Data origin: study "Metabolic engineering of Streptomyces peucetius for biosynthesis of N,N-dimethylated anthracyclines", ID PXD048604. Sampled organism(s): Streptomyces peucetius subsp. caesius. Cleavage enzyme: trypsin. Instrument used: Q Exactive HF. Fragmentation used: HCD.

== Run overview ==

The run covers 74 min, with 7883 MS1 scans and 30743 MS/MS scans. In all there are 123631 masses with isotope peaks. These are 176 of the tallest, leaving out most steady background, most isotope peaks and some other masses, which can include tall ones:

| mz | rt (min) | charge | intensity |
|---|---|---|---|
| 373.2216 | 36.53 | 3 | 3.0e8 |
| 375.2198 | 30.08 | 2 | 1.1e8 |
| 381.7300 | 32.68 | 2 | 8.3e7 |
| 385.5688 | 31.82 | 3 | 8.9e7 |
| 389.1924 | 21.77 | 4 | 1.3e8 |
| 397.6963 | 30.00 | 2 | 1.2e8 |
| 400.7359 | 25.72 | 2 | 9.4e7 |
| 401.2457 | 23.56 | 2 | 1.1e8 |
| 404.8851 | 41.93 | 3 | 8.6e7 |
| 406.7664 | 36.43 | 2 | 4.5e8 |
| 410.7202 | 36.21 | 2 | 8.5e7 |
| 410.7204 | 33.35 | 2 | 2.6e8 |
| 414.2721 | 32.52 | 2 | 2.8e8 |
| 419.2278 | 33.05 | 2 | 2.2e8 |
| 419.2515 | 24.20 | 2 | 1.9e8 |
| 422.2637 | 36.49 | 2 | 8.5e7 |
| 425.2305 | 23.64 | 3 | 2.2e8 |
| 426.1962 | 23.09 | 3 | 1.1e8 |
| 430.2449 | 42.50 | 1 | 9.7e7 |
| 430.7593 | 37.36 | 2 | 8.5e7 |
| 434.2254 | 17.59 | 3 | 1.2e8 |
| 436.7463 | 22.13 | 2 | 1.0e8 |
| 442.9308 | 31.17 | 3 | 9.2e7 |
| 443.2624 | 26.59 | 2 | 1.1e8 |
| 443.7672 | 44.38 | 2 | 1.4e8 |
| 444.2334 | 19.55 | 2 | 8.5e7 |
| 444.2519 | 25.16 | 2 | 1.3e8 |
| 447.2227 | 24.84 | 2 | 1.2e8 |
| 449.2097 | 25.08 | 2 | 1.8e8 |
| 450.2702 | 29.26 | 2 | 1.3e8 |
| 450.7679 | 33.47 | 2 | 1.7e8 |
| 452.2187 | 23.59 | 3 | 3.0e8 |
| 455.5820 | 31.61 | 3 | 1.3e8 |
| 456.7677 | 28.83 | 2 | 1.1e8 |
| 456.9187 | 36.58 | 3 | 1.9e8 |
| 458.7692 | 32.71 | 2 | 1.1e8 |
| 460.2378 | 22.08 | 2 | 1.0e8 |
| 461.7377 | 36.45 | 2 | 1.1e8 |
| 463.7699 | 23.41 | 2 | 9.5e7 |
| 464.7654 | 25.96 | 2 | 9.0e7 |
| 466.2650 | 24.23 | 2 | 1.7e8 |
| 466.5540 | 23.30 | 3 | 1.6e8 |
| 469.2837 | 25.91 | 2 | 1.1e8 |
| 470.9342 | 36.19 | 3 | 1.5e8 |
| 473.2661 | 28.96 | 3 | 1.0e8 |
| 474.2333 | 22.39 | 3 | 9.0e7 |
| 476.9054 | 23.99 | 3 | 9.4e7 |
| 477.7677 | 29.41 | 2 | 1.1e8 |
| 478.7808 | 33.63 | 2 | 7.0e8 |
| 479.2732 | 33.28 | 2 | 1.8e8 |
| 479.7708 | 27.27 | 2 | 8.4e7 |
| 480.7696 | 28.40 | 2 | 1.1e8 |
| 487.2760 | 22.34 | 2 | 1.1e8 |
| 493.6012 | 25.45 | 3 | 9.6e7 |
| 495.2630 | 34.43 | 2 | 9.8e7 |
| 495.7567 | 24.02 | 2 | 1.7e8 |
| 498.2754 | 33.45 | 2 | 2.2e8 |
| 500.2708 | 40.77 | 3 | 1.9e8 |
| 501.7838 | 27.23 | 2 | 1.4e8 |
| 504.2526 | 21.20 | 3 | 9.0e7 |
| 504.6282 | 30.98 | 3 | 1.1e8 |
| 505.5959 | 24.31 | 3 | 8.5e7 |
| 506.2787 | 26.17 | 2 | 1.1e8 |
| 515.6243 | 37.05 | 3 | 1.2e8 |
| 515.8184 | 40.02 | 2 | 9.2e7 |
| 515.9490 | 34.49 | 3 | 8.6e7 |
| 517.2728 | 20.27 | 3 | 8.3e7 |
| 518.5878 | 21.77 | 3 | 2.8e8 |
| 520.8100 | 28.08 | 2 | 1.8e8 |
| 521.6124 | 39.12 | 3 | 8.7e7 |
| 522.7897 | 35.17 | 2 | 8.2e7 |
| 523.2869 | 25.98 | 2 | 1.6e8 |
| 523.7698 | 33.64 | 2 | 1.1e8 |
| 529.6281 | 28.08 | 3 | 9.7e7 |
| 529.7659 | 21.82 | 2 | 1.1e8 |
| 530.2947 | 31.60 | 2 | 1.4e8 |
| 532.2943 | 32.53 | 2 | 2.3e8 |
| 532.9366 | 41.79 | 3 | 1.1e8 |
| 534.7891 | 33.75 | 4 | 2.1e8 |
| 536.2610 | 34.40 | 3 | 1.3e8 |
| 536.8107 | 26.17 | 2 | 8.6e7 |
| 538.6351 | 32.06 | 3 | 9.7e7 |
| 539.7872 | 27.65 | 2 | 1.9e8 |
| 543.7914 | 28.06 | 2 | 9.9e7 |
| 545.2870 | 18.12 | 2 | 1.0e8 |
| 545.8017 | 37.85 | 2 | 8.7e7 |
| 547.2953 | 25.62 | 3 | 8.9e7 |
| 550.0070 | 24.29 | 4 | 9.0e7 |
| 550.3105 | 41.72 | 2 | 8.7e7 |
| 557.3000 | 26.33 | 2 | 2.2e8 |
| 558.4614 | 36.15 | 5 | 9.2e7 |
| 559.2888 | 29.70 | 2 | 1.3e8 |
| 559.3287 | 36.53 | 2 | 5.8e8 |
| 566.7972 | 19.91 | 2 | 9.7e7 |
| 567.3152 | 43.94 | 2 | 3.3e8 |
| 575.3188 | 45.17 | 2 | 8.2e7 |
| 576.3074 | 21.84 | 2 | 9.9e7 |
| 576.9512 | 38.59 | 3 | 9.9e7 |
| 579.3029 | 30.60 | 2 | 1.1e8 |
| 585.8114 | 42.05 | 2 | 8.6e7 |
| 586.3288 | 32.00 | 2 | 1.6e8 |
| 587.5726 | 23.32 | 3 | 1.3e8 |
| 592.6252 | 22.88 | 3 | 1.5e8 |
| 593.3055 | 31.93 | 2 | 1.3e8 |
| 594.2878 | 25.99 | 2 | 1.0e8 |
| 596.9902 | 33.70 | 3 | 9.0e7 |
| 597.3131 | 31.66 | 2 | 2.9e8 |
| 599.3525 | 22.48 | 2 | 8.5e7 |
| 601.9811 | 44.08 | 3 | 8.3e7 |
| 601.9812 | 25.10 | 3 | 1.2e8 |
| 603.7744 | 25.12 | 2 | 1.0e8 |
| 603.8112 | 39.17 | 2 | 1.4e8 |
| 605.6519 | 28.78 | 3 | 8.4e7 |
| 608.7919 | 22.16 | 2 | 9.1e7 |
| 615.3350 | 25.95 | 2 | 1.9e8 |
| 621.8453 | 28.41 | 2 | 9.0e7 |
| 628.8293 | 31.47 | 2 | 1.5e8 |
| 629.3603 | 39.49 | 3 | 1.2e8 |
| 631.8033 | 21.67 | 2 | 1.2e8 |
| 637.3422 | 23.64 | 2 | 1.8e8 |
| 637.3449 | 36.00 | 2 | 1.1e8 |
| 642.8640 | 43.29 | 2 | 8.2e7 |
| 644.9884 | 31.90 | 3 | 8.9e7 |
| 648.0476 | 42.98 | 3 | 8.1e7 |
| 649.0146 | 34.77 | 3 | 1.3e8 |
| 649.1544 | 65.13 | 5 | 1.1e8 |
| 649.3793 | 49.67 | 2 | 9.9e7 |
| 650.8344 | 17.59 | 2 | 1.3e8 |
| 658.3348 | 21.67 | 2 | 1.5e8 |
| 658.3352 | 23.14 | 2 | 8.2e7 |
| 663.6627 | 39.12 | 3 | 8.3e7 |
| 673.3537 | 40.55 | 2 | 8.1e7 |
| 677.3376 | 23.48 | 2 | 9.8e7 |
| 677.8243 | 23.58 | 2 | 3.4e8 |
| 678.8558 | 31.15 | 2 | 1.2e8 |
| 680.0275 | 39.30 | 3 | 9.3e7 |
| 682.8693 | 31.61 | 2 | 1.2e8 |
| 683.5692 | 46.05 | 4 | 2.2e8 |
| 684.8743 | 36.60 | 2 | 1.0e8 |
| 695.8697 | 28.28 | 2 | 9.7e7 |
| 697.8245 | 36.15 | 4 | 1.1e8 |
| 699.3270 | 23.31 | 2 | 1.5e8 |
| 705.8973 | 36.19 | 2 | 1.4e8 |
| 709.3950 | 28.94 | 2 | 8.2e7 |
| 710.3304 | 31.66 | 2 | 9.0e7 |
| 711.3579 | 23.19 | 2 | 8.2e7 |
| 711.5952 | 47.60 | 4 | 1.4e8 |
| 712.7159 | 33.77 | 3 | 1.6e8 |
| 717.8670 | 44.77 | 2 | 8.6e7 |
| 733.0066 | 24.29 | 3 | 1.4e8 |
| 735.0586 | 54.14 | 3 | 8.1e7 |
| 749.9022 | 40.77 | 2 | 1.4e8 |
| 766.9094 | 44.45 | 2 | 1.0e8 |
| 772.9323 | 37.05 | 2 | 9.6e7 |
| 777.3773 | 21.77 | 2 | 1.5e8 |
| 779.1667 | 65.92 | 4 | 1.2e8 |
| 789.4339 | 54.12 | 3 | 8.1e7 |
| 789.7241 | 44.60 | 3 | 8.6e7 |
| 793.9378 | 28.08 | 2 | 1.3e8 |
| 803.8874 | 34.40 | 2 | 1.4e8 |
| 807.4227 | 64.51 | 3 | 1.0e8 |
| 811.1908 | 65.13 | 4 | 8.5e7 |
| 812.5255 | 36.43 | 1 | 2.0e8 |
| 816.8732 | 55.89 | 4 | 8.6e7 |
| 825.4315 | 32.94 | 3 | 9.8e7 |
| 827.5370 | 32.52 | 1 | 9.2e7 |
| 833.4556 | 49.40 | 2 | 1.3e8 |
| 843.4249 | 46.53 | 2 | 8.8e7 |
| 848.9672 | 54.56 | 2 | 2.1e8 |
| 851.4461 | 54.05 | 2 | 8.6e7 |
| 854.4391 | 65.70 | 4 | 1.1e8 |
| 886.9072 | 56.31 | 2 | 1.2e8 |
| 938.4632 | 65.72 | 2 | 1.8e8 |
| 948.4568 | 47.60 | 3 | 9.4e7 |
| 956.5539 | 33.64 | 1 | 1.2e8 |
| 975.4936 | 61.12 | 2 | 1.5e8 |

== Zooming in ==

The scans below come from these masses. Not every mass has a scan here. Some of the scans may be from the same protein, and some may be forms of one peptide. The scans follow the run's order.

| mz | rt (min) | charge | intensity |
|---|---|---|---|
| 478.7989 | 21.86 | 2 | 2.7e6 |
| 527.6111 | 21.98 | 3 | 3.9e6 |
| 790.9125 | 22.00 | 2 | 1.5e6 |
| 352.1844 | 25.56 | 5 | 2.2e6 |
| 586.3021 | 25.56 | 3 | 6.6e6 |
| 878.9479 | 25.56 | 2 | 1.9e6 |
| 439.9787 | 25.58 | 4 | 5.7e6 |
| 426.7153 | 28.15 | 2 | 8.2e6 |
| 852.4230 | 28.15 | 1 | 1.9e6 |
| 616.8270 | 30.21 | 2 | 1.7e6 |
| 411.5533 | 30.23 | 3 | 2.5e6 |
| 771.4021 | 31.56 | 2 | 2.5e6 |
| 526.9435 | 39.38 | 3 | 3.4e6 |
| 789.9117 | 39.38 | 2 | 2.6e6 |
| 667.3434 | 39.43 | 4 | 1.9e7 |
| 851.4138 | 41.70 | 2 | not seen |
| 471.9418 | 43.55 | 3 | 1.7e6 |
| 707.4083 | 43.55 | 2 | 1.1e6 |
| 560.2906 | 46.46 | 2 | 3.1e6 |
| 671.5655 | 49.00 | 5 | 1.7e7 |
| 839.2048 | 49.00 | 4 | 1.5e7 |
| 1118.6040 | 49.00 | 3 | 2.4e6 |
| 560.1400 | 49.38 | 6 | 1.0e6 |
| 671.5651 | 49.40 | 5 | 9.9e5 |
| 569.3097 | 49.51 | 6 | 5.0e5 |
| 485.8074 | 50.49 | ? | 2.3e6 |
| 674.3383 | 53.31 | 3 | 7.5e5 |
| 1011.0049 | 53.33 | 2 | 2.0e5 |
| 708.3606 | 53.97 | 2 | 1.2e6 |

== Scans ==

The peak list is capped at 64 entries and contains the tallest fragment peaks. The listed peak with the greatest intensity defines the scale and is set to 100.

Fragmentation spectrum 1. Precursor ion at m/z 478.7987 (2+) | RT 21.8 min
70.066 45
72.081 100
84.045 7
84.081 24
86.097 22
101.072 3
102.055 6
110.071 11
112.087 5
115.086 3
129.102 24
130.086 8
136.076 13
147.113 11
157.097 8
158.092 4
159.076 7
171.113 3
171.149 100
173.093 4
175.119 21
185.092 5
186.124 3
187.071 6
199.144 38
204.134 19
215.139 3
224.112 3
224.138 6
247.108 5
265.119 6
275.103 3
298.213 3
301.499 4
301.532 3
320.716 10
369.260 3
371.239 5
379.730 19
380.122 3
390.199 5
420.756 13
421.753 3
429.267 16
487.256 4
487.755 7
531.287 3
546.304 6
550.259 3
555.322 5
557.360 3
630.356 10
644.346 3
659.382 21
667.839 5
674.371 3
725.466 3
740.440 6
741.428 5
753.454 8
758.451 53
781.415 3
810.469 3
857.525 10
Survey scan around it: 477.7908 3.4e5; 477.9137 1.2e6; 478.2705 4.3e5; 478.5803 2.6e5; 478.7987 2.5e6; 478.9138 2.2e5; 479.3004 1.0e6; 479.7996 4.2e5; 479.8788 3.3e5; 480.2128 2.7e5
Peptide call: VVVLRGEGK
Est. probability: 0.99
Fragment matches: 171.149 a2 | 72.081 immonium V | 758.451 y7 | 199.144 b2 | 84.081 immonium K-NH3 | 129.102 y1-H2O | 86.097 immonium L/I | 659.382 y6 | 379.730 y7++ | 204.134 y2 | 429.267 y8++ | 420.756 y8-NH3++ | 147.113 y1 | 857.525 y8 | 753.454 b7 | 130.086 y1-NH3 | 159.076 internal GE-CO | 84.045 immonium E-H2O | 740.440 y7-H2O | 102.055 immonium E | 546.304 y5 | 187.071 internal GE | 741.428 y7-NH3 | 112.087 immonium R-NH3 | 390.199 y4 | 369.260 internal VLR | 725.466 a7 | 298.213 b3 | 186.124 y2-H2O

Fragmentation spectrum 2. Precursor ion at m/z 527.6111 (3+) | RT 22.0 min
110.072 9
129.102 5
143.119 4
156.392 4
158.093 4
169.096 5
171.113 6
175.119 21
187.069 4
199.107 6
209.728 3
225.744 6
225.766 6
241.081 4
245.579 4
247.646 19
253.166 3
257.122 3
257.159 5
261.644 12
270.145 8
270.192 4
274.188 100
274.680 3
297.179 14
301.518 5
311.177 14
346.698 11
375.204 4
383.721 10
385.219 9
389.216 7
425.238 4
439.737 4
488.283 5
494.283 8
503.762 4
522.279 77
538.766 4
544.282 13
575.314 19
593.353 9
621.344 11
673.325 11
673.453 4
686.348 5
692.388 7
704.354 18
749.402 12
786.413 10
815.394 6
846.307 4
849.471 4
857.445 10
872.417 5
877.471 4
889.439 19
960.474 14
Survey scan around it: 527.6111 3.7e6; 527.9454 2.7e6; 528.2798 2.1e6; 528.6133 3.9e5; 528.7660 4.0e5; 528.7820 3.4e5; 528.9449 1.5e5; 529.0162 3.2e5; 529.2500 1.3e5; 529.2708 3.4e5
Peptide call: LRDHVAGQESVDVR
Est. probability: 0.99
Fragment matches: 274.188 y2 | 522.279 b4 | 175.119 y1 | 575.314 y5 | 889.439 y8 | 704.354 y6 | 960.474 y9 | 311.177 b5++ | 749.402 b7 | 261.644 b4++ | 621.344 b5 | 346.698 b6++ | 593.353 a5 | 385.219 b3 | 110.072 immonium H | 494.283 a4 | 692.388 b6 | 389.216 y3 | 171.113 internal VA | 815.394 y7-NH3 | 257.159 y2-NH3 | 488.283 y4 | 872.417 y8-NH3 | 686.348 y6-H2O | 877.471 b8 | 849.471 a8 | 375.204 b7++ | 538.766 b10-NH3++ | 158.093 y1-NH3 | 270.192 b2 | 143.119 internal VA-CO | 503.762 b9++ | 253.166 b2-NH3

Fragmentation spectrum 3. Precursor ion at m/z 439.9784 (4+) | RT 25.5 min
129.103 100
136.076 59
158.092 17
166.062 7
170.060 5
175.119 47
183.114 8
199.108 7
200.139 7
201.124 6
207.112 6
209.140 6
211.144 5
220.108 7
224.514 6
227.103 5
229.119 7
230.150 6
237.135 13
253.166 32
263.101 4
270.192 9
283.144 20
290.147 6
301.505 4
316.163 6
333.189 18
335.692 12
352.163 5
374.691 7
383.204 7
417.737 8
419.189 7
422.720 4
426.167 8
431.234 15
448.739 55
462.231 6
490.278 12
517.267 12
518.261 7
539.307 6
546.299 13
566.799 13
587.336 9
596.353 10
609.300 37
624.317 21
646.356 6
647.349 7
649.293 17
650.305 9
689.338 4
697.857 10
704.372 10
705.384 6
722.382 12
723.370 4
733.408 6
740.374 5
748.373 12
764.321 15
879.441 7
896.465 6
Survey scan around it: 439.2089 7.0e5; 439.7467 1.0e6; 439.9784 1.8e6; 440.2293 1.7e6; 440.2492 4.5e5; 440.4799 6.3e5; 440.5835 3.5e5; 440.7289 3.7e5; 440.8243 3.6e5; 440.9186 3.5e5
Peptide call: AKYFDVHPENPQRR
Est. probability: 0.99
Fragment matches: 136.076 immonium Y | 448.739 y7++ | 175.119 y1 | 624.317 y10++ | 158.092 y1-NH3 | 566.799 y9++ | 517.267 y8++ | 335.692 y5++ | 697.857 y11++ | 183.114 b2-NH3 | 426.167 internal YFD | 200.139 b2 | 879.441 y7-NH3 | 896.465 y7 | 539.307 y4-NH3 | 352.163 internal DVH | 689.338 y11-NH3++
Probable second peptide in the scan: RIFETGR (2+), giving 270.192 b2 | 333.189 y3 | 462.231 y4 | 609.300 y5 | 647.349 b5 | 704.372 b6 | 722.382 y6

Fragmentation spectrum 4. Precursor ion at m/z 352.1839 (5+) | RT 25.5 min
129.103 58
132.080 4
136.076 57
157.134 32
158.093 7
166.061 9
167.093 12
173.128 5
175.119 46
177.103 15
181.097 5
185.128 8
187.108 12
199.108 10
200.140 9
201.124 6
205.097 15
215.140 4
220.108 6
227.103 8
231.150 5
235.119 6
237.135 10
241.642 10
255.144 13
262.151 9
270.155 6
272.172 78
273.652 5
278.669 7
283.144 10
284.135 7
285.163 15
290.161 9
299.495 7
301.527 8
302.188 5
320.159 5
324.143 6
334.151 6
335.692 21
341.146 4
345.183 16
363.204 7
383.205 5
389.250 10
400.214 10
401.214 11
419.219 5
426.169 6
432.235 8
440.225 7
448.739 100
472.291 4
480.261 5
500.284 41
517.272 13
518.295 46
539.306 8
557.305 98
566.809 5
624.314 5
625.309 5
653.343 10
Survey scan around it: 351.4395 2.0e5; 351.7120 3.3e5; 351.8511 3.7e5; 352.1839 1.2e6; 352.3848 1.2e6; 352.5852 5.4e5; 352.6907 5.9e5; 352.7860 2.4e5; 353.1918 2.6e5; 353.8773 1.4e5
The same neutral mass as scan 3, at another charge and at about the same time. Recurring here: that scan's b2, y1, y5++, y7++, y8++, y9++ and y10++.
Peptide call: AKYFDVHPENPQRR
Est. probability: 0.99
Fragment matches: 448.739 y7++ | 136.076 immonium Y | 175.119 y1 | 335.692 y5++ | 345.183 y8+++ | 517.272 y8++ | 653.343 y5-NH3 | 400.214 y6++ | 200.140 b2 | 539.306 y4-NH3 | 278.669 y4++ | 440.225 y7-NH3++ | 363.204 b3 | 299.495 y7+++ | 158.093 y1-NH3 | 270.155 y4-NH3++ | 426.169 internal YFD | 320.159 b8+++ | 625.309 b5 | 566.809 y9++ | 624.314 y10++ | 341.146 internal PEN

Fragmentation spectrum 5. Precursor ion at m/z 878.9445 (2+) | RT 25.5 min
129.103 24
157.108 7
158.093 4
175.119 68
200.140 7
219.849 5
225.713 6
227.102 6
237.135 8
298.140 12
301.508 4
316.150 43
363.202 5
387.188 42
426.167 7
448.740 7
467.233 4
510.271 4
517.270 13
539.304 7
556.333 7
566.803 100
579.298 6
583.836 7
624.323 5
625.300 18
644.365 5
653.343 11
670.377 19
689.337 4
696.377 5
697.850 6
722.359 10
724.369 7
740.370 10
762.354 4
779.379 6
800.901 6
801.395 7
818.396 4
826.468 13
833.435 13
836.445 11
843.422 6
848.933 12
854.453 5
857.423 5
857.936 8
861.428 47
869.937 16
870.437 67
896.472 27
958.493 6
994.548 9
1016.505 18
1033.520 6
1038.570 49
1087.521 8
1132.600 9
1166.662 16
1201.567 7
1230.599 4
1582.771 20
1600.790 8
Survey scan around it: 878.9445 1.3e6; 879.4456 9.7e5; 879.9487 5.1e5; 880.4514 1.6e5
Same neutral mass as scan 4, at another charge and at about the same time. Shared peaks include that scan's b2, b3, b5, y1, y7++, y8++, y9++ and y10++.
Peptide call: AKYFDVHPENPQRR
Est. probability: 0.90
Fragment matches: 566.803 y9++ | 175.119 y1 | 870.437 prec-NH3++ | 861.428 b7 | 896.472 y7 | 1582.771 b13 | 670.377 y5 | 625.300 b5 | 1016.505 y8-NH3 | 869.937 prec-H2O++ | 833.435 a7 | 517.270 y8++ | 653.343 y5-NH3 | 722.359 internal PENPQR | 1132.600 y9 | 237.135 internal VH | 1087.521 b9 | 157.108 y1-H2O | 539.304 y4-NH3 | 556.333 y4 | 724.369 b6 | 426.167 internal YFD | 448.740 y7++ | 1201.567 b10 | 200.140 b2 | 697.850 y11++ | 779.379 y12++ | 227.102 internal PE | 1033.520 y8 | 843.422 y13++ | 624.323 y10++ | 696.377 a6 | 363.202 b3 | 689.337 y11-NH3++ | 158.093 y1-NH3 | 510.271 b4 | 1230.599 y10-NH3

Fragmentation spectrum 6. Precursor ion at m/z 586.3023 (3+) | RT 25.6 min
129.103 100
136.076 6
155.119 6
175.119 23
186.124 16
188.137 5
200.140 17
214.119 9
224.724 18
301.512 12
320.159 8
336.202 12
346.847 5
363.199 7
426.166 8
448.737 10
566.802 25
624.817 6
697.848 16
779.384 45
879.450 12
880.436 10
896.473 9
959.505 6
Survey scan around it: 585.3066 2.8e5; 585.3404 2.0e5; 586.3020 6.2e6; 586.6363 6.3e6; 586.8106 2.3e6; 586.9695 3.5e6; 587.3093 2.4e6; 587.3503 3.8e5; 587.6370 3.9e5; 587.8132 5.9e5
Same neutral mass as scan 3, in a different charge state and at about the same time. Shared peaks include scan 3's b2, y1, y7, y7++, y9++ and y11++.
Peptide call: AKYFDVHPENPQRR
Est. probability: 0.90
Fragment matches: 779.384 y12++ | 566.802 y9++ | 175.119 y1 | 200.140 b2 | 697.848 y11++ | 879.450 y7-NH3 | 448.737 y7++ | 896.473 y7 | 426.166 internal YFD | 363.199 b3 | 136.076 immonium Y

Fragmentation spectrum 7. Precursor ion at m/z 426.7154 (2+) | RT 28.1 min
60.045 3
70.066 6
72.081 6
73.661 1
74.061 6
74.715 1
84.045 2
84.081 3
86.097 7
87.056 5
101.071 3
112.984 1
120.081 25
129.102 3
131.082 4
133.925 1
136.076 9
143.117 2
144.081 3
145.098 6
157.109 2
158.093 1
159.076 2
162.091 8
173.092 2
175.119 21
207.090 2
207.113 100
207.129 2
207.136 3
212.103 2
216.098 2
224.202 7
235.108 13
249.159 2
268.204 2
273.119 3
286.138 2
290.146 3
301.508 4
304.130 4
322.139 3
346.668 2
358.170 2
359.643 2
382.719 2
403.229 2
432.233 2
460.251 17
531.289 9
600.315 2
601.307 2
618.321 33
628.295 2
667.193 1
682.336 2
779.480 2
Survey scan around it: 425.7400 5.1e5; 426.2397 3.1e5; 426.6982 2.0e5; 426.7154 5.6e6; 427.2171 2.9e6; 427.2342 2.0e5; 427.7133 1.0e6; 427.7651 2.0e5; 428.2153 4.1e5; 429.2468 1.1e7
Peptide call: SFSAGLDR
Est. probability: 0.99
Fragment matches: 207.113 a2 | 618.321 y6 | 120.081 immonium F | 175.119 y1 | 460.251 y4 | 235.108 b2 | 531.289 y5 | 86.097 immonium L/I | 304.130 b3-H2O | 131.082 internal SA-CO | 273.119 y2-NH3 | 60.045 a1 | 290.146 y2 | 322.139 b3 | 159.076 internal SA | 216.098 internal SAG | 600.315 y6-H2O | 403.229 y3 | 286.138 internal GLD | 157.109 y1-H2O | 158.093 y1-NH3

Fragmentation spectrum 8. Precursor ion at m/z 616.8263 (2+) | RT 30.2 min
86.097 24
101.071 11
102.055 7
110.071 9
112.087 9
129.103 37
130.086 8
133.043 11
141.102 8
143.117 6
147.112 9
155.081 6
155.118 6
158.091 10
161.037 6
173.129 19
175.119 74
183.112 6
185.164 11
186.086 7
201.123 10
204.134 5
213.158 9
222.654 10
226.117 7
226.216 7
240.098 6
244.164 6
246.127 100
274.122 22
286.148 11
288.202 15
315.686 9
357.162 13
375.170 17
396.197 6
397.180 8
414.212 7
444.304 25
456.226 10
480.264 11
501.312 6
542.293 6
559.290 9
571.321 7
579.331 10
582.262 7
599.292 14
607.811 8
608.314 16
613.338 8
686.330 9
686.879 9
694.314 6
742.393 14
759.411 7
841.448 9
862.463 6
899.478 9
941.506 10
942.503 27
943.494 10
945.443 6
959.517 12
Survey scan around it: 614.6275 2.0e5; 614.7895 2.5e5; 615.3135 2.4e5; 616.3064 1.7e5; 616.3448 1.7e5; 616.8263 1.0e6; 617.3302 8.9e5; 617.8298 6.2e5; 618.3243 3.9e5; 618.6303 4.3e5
Peptide call: C[Carbamidomethyl]ITVEADRLR
Est. probability: 0.99
Fragment matches: 246.127 a2 | 175.119 y1 | 942.503 y8-NH3 | 444.304 y3 | 86.097 immonium L/I | 274.122 b2 | 173.129 internal TV-CO | 375.170 b3 | 608.314 prec-NH3++ | 288.202 y2 | 742.393 y6-NH3 | 357.162 b3-H2O | 959.517 y8 | 133.043 a1 | 480.264 y8++ | 201.123 internal TV | 158.091 y1-NH3 | 941.506 y8-H2O | 456.226 b4-H2O | 841.448 y7-NH3 | 112.087 immonium R-NH3 | 315.686 y5++ | 613.338 y5-NH3 | 607.811 prec-H2O++ | 759.411 y6 | 102.055 immonium E | 183.112 internal TV-H2O | 945.443 b8

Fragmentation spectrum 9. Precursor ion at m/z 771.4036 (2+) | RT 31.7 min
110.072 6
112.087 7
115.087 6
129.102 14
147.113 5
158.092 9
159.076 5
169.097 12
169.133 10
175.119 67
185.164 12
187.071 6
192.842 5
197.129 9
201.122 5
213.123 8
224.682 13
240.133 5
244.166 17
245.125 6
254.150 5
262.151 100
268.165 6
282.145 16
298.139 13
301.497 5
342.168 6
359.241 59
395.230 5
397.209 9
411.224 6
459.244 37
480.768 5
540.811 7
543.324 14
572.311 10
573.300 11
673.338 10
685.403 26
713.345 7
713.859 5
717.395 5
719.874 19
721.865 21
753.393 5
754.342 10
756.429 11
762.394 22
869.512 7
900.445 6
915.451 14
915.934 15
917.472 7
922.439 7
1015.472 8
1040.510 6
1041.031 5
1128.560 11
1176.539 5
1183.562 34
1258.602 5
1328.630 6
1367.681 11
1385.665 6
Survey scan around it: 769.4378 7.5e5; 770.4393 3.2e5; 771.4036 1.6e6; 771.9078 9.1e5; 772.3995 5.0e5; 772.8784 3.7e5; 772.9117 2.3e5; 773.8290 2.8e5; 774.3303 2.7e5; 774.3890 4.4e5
Peptide call: VPAELDAERSDALR
Est. probability: 0.99
Fragment matches: 175.119 y1 | 359.241 y3 | 459.244 y8++ | 1183.562 b11 | 762.394 prec-H2O++ | 721.865 y13++ | 298.139 internal PAE | 169.097 internal PA | 1367.681 b13 | 573.300 y10++ | 1128.560 y10-NH3 | 673.338 y12++ | 169.133 a2 | 397.209 b4 | 197.129 b2 | 158.092 y1-NH3 | 1015.472 y9-NH3 | 112.087 immonium R-NH3 | 917.472 y8 | 187.071 internal DA | 268.165 b3 | 411.224 internal PAEL | 159.076 internal DA-CO | 717.395 y6

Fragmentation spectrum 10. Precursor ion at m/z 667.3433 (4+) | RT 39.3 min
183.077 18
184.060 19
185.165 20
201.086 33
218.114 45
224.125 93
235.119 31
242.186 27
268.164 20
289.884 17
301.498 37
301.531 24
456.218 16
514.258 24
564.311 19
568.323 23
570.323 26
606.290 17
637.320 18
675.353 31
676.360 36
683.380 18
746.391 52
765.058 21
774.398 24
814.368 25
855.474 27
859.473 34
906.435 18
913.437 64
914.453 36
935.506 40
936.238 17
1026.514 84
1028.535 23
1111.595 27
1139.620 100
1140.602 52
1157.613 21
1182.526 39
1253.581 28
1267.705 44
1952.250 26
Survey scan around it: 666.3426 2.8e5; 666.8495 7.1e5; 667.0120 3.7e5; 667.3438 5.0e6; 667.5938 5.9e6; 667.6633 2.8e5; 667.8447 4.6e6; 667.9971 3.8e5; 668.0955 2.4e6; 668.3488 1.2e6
Peptide call: no confident match

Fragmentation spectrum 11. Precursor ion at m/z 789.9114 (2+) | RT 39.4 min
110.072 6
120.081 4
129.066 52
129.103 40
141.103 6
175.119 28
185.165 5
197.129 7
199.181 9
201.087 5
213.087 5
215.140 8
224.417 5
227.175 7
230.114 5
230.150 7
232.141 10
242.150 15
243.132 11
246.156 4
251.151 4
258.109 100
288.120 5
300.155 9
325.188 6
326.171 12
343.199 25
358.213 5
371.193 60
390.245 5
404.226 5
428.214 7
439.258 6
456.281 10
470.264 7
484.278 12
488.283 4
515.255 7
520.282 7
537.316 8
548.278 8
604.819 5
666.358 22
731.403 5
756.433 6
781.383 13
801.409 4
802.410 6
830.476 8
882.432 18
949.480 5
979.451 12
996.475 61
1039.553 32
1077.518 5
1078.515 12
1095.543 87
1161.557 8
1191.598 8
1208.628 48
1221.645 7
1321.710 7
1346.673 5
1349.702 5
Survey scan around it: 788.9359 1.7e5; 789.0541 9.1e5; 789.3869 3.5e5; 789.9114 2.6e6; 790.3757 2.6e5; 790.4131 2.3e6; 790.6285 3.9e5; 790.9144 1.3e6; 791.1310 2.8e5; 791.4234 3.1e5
Peptide call: GAEIIVNTDEFSKR
Est. probability: 0.99
Fragment matches: 258.109 b3 | 1095.543 y9 | 996.475 y8 | 371.193 b4 | 129.066 b2 | 1208.628 y10 | 175.119 y1 | 343.199 a4 | 666.358 y5 | 882.432 y7 | 781.383 y6 | 484.278 b5 | 1078.515 y9-NH3 | 979.451 y8-NH3 | 243.132 internal EI | 456.281 a5 | 199.181 internal II-CO | 1191.598 y10-NH3 | 215.140 internal EI-CO | 537.316 y4 | 548.278 y9++ | 227.175 internal II | 1321.710 y11 | 390.245 y3 | 230.114 a3 | 604.819 y10++ | 201.087 internal AE | 120.081 immonium F
Probable second peptide in the scan: TKQYDIVIVDTAGR (2+), giving 230.150 b2 | 232.141 y2 | 404.226 y4 | 731.403 y7 | 830.476 y8 | 1221.645 y11 | 1349.702 y12

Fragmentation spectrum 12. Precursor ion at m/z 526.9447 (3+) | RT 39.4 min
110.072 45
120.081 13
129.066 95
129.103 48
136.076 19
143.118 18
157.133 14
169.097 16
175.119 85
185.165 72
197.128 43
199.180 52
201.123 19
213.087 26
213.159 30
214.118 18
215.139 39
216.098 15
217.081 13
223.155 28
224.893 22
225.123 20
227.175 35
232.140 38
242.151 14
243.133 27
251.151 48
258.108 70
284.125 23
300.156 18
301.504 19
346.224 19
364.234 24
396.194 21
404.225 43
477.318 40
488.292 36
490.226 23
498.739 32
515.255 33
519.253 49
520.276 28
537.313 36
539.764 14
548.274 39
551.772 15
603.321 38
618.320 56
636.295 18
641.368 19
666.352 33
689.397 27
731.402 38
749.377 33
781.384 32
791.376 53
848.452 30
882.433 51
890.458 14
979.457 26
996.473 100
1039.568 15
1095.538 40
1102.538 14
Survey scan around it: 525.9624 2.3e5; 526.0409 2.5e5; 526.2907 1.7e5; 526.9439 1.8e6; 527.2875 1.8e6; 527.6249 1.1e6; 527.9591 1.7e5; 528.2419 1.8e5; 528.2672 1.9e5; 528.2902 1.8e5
The same neutral mass as scan 11, at another charge and at about the same time. The peaks in common include that scan's y1, y4, y5, y6, y7, y8, y9 and y9++.
Peptide call: GAEIIVNTDEFSKR
Est. probability: 0.99
Fragment matches: 996.473 y8 | 129.066 b2 | 175.119 y1 | 258.108 b3 | 882.433 y7 | 1095.538 y9 | 548.274 y9++ | 537.313 y4 | 666.352 y5 | 781.384 y6 | 498.739 y8++ | 979.457 y8-NH3 | 490.226 y8-NH3++ | 539.764 y9-NH3++ | 120.081 immonium F

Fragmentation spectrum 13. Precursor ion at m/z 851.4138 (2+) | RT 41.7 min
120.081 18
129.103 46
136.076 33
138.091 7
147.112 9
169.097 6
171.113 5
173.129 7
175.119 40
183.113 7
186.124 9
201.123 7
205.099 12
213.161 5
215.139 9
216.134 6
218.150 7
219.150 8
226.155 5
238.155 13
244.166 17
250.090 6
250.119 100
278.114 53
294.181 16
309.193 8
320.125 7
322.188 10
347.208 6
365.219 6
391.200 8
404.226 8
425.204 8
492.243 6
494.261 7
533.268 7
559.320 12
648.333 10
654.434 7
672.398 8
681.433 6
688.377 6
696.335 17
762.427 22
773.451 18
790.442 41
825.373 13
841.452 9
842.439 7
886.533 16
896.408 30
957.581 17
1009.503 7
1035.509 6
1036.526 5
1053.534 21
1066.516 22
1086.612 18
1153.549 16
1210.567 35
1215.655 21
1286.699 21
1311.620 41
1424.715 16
Peptide call: [Carbamidomethyl]-GYLTGSGLAEYEQTR
Est. probability: 0.70
Fragment matches: 250.119 a2 | 278.114 b2 | 1311.620 y12 | 175.119 y1 | 1210.567 y11 | 136.076 immonium Y | 896.408 y7 | 1066.516 y9 | 696.335 y5 | 1424.715 y13 | 1153.549 y10 | 825.373 y6 | 215.139 internal LT | 391.200 b3 | 404.226 y3 | 1009.503 y8 | 533.268 y4 | 492.243 b4 | 171.113 internal GL

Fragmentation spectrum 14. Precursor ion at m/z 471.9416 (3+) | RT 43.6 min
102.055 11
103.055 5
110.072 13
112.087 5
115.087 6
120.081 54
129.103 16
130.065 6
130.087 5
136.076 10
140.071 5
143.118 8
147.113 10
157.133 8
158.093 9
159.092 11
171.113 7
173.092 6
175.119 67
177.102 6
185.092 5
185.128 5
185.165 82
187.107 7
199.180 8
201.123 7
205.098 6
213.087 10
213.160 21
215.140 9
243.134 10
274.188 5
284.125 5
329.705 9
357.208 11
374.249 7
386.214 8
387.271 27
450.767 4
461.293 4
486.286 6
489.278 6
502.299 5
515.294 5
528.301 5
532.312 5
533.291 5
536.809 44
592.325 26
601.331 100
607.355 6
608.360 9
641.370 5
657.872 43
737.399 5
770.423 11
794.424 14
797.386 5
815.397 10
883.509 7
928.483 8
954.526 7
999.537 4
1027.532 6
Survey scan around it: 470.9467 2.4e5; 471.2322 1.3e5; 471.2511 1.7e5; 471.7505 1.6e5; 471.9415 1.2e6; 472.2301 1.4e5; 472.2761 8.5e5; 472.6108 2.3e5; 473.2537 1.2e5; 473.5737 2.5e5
Peptide call: VLETALERDLVR
Est. probability: 0.99
Fragment matches: 601.331 y10++ | 185.165 a2 | 175.119 y1 | 536.809 y9++ | 657.872 y11++ | 387.271 y3 | 592.325 y10-H2O++ | 213.160 b2 | 102.055 immonium E | 770.423 y6-NH3 | 243.134 internal LE | 215.140 internal LE-CO | 329.705 y5++ | 158.093 y1-NH3 | 157.133 internal AL-CO | 883.509 y7-NH3 | 486.286 y8++ | 173.092 internal TA | 502.299 y4 | 528.301 y9-NH3++ | 112.087 immonium R-NH3 | 274.188 y2 | 185.128 internal AL | 641.370 y5-NH3 | 450.767 y7++

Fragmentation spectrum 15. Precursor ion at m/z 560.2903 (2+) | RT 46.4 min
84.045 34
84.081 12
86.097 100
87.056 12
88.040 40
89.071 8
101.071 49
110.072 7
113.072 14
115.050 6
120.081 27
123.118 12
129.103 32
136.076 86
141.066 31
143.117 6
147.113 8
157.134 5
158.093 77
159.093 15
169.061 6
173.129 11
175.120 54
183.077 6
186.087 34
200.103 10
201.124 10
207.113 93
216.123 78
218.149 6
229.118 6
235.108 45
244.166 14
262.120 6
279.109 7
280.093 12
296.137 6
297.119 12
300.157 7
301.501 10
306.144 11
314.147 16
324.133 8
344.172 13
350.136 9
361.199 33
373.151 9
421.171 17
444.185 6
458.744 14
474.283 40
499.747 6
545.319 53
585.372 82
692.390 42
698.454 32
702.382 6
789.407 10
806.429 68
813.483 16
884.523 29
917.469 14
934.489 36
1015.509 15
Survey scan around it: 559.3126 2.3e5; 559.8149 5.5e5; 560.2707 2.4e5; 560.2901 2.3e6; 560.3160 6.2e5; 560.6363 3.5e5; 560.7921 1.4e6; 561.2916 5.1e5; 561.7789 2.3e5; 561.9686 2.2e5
Peptide call: NAQNFALWR
Est. probability: 0.99
Fragment matches: 86.097 immonium L/I | 158.093 a2 | 806.429 y6 | 175.120 y1 | 545.319 y4 | 101.071 immonium Q | 692.390 y5 | 474.283 y3 | 934.489 y7 | 84.045 immonium Q-NH3 | 186.087 b2 | 361.199 y2 | 120.081 immonium F | 314.147 b3 | 159.093 immonium W | 917.469 y7-NH3 | 344.172 y2-NH3 | 87.056 a1 | 297.119 b3-NH3 | 200.103 internal AQ | 789.407 y6-NH3 | 169.061 b2-NH3 | 262.120 internal NF | 296.137 b3-H2O
Probable second peptide in the scan: AYADIPTLVR (2+), giving 235.108 b2 | 306.144 b3 | 421.171 b4 | 585.372 y5 | 698.454 y6 | 813.483 y7 | 884.523 y8

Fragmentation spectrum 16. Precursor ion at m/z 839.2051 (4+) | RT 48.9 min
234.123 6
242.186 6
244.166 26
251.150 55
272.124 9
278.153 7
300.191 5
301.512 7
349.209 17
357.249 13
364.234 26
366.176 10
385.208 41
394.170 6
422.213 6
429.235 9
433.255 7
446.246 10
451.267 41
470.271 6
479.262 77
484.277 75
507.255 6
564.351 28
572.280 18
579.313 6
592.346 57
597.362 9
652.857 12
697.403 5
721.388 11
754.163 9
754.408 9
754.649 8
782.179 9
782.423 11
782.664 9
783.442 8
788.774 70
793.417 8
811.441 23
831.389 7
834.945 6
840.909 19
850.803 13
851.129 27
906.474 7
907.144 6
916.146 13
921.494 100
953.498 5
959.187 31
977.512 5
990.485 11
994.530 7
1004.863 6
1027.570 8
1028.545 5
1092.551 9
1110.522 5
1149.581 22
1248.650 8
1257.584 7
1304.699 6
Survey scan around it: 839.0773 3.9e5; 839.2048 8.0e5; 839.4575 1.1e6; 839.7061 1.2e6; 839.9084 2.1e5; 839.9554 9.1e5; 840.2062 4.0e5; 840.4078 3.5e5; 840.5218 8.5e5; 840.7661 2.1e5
Peptide call: IDLHLPDADGPRPAVVFVHGGPVPAEARPTPR
Est. probability: 0.90
Fragment matches: 921.494 y27+++ | 479.262 b4 | 788.774 y23+++ | 592.346 b5 | 251.150 internal LH | 451.267 a4 | 959.187 y28+++ | 564.351 a5 | 364.234 internal LHL | 349.209 y6++ | 850.803 y25+++ | 652.857 y13++ | 990.485 b9 | 721.388 y14++ | 782.423 y30++++ isotope | 366.176 internal DLH | 754.408 b22+++ | 782.179 y30++++ | 429.235 b8-H2O++ | 272.124 internal AEA | 1027.570 y20++ | 994.530 y9 | 834.945 prec-NH3++++ | 1304.699 y13 | 470.271 y4 | 1004.863 y29+++ | 977.512 y9-NH3 | 697.403 y6

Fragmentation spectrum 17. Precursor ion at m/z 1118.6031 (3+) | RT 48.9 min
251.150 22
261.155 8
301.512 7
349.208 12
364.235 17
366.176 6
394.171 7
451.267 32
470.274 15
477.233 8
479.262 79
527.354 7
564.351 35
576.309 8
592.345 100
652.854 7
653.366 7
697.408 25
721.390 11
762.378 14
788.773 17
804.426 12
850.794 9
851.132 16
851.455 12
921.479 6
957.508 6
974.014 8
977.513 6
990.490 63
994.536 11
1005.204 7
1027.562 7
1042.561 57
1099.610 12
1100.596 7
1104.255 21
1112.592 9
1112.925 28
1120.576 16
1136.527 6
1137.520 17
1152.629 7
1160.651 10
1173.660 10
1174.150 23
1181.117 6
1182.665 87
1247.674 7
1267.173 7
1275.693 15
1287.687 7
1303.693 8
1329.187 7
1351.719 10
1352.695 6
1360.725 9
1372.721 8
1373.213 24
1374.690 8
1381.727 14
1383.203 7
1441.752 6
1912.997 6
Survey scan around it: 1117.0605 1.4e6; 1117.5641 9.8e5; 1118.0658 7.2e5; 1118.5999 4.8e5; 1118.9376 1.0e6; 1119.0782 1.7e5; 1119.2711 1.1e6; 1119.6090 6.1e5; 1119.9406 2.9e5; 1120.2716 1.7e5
Same neutral mass as scan 16, in a different charge state and at about the same time. Recurring here: that scan's b9, y4, y6, y6++, y9, y13++, y14++ and y20++.
Peptide call: IDLHLPDADGPRPAVVFVHGGPVPAEARPTPR
Est. probability: 0.90
Fragment matches: 592.345 b5 | 1182.665 y23++ | 479.262 b4 | 990.490 b9 | 1042.561 y30+++ | 564.351 a5 | 451.267 a4 | 1112.925 prec-NH3+++ | 697.408 y6 | 1373.213 y27-NH3++ | 1174.150 y23-NH3++ | 251.150 internal LH | 364.235 internal LHL | 470.274 y4 | 1275.693 y25++ | 1381.727 y27++ | 804.426 b7 | 349.208 y6++ | 994.536 y9 | 721.390 y14++ | 1173.660 y11-NH3 | 1112.592 prec-H2O+++ | 1372.721 y27-H2O++ | 652.854 y13++ | 1287.687 y13-NH3 | 1027.562 y20++ | 1329.187 b26++ | 1247.674 y12 | 1267.173 y25-NH3++ | 1912.997 b18 | 366.176 internal DLH | 977.513 y9-NH3 | 1441.752 y14

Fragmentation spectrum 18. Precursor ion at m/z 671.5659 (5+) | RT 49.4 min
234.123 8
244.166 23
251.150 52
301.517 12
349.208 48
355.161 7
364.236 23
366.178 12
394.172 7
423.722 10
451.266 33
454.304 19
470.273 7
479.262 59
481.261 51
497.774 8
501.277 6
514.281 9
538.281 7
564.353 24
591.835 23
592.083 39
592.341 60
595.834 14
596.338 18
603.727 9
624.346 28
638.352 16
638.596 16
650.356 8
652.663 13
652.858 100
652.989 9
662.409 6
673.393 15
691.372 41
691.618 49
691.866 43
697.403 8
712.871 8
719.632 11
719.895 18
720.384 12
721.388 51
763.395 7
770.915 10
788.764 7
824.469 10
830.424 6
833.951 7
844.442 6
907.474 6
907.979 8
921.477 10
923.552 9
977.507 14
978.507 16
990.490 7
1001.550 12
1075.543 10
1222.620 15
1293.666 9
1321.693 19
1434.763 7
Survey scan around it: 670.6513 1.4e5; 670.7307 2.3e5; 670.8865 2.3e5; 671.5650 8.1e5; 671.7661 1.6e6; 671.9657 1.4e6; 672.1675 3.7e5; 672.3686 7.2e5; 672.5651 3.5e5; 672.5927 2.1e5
The same neutral mass as scan 16, at another charge. Shared peaks include scan 16's b9, y4, y6, y6++, y13++, y14++, y23+++ and y27+++.
Peptide call: IDLHLPDADGPRPAVVFVHGGPVPAEARPTPR
Est. probability: 0.90
Fragment matches: 652.858 y13++ | 592.341 b5 | 479.262 b4 | 251.150 internal LH | 481.261 y14+++ | 721.388 y14++ | 349.208 y6++ | 451.266 a4 | 624.346 y12++ | 564.353 a5 | 364.236 internal LHL | 596.338 y17+++ | 638.352 b18+++ | 978.507 y9-NH3 isotope | 977.507 y9-NH3 | 595.834 y11++ | 366.178 internal DLH | 921.477 y27+++ | 770.915 y15++ | 514.281 y15+++ | 497.774 y9++ | 907.979 b17++ isotope | 697.403 y6 | 712.871 y14-NH3++ | 833.951 b16++ | 788.764 y23+++ | 990.490 b9 | 470.273 y4 | 907.474 b17++ | 844.442 y16++

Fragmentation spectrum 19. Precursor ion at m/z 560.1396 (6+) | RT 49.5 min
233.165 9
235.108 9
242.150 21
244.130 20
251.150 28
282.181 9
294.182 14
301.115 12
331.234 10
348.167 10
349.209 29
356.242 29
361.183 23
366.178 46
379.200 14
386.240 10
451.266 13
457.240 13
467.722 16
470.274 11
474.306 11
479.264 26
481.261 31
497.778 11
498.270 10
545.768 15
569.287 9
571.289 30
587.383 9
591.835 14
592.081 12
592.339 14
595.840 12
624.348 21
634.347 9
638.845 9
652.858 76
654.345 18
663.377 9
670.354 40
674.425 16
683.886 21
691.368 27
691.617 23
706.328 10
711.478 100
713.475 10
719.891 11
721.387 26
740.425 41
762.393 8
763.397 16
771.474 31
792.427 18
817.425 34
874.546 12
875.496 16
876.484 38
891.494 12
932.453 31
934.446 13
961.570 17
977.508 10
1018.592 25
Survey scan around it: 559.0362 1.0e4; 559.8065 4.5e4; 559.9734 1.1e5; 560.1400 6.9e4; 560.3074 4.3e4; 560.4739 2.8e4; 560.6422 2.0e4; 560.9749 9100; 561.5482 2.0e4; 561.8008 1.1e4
Peptide call: IDLHLPDADGPRPAVVFVHGGPVPAEARPTPR picked at isotope +2
Est. probability: 0.90
Fragment matches: 652.858 y13++ | 366.178 internal DLH | 481.261 y14+++ | 349.209 y6++ | 479.264 b4 | 721.387 y14++ | 624.348 y12++ | 592.339 b5 | 294.182 internal PVP | 451.266 a4 | 595.840 y11++ | 497.778 y9++ | 470.274 y4 | 977.508 y9-NH3

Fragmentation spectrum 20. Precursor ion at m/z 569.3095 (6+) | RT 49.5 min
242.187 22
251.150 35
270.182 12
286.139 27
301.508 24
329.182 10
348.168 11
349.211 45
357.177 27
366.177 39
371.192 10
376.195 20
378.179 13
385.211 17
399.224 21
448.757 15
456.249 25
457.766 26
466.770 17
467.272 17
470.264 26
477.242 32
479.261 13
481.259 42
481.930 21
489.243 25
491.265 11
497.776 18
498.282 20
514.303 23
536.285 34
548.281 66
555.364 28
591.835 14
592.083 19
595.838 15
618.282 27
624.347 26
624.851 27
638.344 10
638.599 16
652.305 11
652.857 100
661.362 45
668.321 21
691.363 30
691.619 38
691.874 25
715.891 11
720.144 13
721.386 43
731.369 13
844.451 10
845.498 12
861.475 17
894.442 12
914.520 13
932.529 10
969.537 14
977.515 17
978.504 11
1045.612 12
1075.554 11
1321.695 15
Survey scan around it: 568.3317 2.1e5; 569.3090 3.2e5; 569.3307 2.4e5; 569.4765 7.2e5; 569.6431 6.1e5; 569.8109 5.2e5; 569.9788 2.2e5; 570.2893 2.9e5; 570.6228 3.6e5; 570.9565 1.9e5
Peptide call: [Carbamidomethyl]-IDLHLPDADGPRPAVVFVHGGPVPAEARPTPR
Est. probability: 0.35
Fragment matches: 652.857 y13++ | 349.211 y6++ | 721.386 y14++ | 481.259 y14+++ | 366.177 internal DLH | 536.285 b4 | 624.851 y12++ isotope | 286.139 b2 | 624.347 y12++ | 514.303 internal PAVVF | 399.224 b3 | 498.282 y9++ isotope | 497.776 y9++ | 977.515 y9-NH3 | 595.838 y11++ | 479.261 internal DLHL | 270.182 internal AVV | 844.451 y16++

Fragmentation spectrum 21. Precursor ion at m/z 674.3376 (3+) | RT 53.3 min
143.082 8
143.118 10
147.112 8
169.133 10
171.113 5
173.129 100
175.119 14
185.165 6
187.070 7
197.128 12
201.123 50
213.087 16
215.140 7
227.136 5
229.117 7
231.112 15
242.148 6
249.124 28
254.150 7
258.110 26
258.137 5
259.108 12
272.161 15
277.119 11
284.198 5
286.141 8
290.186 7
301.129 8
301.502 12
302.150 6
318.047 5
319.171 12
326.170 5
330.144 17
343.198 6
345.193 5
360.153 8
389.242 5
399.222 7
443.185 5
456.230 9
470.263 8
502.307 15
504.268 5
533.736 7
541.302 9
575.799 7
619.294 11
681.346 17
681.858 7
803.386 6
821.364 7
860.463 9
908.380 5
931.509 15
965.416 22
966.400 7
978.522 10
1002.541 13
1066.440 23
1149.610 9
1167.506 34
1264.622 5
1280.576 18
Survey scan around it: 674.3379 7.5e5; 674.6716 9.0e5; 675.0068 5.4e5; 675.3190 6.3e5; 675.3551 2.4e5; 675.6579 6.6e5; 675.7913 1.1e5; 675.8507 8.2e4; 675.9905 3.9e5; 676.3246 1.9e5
Peptide call: SLAADLGLLTTGSSDYHGSR
Est. probability: 0.99
Fragment matches: 173.129 a2 | 201.123 b2 | 1167.506 y11 | 258.110 internal AAD | 1066.440 y10 | 965.416 y9 | 1280.576 y12 | 272.161 b3 | 175.119 y1 | 197.128 internal LT-H2O | 319.171 y3 | 619.294 y5 | 143.118 internal LG-CO | 456.230 y4 | 143.082 internal AA | 301.129 internal YH | 286.141 internal DLG | 533.736 y10++ | 399.222 internal DLGL | 215.140 internal LT | 821.364 y7 | 254.150 b3-H2O | 187.070 internal AD | 229.117 internal DL | 302.150 y3-NH3 | 343.198 b4 | 284.198 internal LGL | 908.380 y8 | 171.113 internal LG
Probable second peptide in the scan: EFAADEPDFAAEVKDLEK (3+), giving 147.112 y1 | 277.119 b2 | 389.242 y3 | 504.268 y4 | 931.509 y8 | 1002.541 y9 | 1149.610 y10

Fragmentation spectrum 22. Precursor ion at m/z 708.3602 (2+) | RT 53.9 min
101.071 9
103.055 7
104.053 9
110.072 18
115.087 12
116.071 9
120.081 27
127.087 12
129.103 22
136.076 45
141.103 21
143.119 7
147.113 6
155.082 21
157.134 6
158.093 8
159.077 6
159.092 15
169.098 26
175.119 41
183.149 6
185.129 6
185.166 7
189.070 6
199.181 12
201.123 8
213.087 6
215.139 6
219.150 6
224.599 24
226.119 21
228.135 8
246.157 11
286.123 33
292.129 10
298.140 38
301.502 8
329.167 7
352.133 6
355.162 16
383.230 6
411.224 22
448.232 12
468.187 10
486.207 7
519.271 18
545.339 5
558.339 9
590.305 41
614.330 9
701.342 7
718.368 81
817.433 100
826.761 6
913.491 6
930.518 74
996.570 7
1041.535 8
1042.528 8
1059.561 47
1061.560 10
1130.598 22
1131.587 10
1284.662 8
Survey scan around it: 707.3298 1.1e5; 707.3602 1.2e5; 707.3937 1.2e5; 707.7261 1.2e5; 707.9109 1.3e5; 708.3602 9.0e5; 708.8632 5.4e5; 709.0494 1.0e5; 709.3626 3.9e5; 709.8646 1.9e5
Peptide call: MGPAELVQAAAMAR
Est. probability: 0.99
Fragment matches: 817.433 y8 | 718.368 y7 | 930.518 y9 | 1059.561 y10 | 175.119 y1 | 590.305 y6 | 298.140 internal PAE | 286.123 b3 | 169.098 internal PA | 1130.598 y11 | 411.224 internal PAEL | 226.119 internal GPA | 141.103 internal PA-CO | 155.082 internal GP | 519.271 y5 | 355.162 internal GPAE | 127.087 internal GP-CO | 448.232 y4 | 246.157 y2 | 468.187 b5-H2O | 104.053 immonium M | 101.071 immonium Q | 614.330 y12++ | 1042.528 y10-NH3 | 1284.662 y13 | 228.135 internal VQ | 158.093 y1-NH3 | 486.207 b5 | 701.342 y7-NH3 | 913.491 y9-NH3 | 189.070 b2

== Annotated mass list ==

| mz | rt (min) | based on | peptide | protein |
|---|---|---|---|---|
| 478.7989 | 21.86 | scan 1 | VVVLRGEGK | Enoyl-CoA hydratase/isomerase family protein (A0ABY6I363) |
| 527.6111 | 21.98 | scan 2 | LRDHVAGQESVDVR | - |
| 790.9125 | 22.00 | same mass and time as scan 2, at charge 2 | LRDHVAGQESVDVR | - |
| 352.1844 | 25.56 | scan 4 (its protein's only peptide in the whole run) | AKYFDVHPENPQRR | L-threonylcarbamoyladenylate synthase (A0ABY6I083) (rests on one peptide) |
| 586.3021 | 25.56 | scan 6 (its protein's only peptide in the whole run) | AKYFDVHPENPQRR | L-threonylcarbamoyladenylate synthase (A0ABY6I083) (rests on one peptide) |
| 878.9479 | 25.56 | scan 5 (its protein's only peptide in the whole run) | AKYFDVHPENPQRR | L-threonylcarbamoyladenylate synthase (A0ABY6I083) (rests on one peptide) |
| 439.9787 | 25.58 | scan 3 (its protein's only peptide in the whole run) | AKYFDVHPENPQRR | L-threonylcarbamoyladenylate synthase (A0ABY6I083) (rests on one peptide) |
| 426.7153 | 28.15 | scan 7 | SFSAGLDR | Enoyl-CoA hydratase/isomerase family protein (A0ABY6I363) |
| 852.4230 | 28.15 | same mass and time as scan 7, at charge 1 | SFSAGLDR | Enoyl-CoA hydratase/isomerase family protein (A0ABY6I363) |
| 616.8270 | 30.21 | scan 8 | C[Carbamidomethyl]ITVEADRLR | Sugar-binding domain-containing protein (A0ABY6IHC4) |
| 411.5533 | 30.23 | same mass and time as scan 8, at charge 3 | C[Carbamidomethyl]ITVEADRLR | Sugar-binding domain-containing protein (A0ABY6IHC4) |
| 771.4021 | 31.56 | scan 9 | VPAELDAERSDALR | Sugar-binding domain-containing protein (A0ABY6IHC4) |
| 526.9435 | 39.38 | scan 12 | GAEIIVNTDEFSKR | - |
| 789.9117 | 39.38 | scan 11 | GAEIIVNTDEFSKR | - |
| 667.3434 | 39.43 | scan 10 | unassigned | - |
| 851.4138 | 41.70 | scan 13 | [Carbamidomethyl]-GYLTGSGLAEYEQTR (uncertain) | - |
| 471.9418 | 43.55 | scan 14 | VLETALERDLVR | Sugar-binding domain-containing protein (A0ABY6IHC4) |
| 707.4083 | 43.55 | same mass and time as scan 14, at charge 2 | VLETALERDLVR | Sugar-binding domain-containing protein (A0ABY6IHC4) |
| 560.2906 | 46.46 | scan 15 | NAQNFALWR | Enoyl-CoA hydratase/isomerase family protein (A0ABY6I363) |
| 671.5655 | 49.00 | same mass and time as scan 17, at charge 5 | IDLHLPDADGPRPAVVFVHGGPVPAEARPTPR | - |
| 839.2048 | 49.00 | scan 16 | IDLHLPDADGPRPAVVFVHGGPVPAEARPTPR | - |
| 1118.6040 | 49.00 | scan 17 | IDLHLPDADGPRPAVVFVHGGPVPAEARPTPR | - |
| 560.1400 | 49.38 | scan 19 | IDLHLPDADGPRPAVVFVHGGPVPAEARPTPR picked at isotope +2 | - |
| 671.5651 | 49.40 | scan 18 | IDLHLPDADGPRPAVVFVHGGPVPAEARPTPR | - |
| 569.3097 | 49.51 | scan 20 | [Carbamidomethyl]-IDLHLPDADGPRPAVVFVHGGPVPAEARPTPR (only a guess) | - |
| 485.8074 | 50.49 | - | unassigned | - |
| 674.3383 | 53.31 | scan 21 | SLAADLGLLTTGSSDYHGSR | - |
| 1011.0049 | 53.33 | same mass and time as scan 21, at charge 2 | SLAADLGLLTTGSSDYHGSR | - |
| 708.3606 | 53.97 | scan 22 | MGPAELVQAAAMAR | Sugar-binding domain-containing protein (A0ABY6IHC4) |

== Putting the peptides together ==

- Scans 1, 7 and 15: 3 peptides of Enoyl-CoA hydratase/isomerase family protein (OGH68_08010, A0ABY6I363). These scans cover residues 33-41 and 56-72 of its 263 residues.
- Scans 8, 9, 14 and 22: 4 peptides of Sugar-binding domain-containing protein (OGH68_05990, A0ABY6IHC4). These scans cover residues 1-14, 40-51, 56-69 and 260-269 of its 334 residues.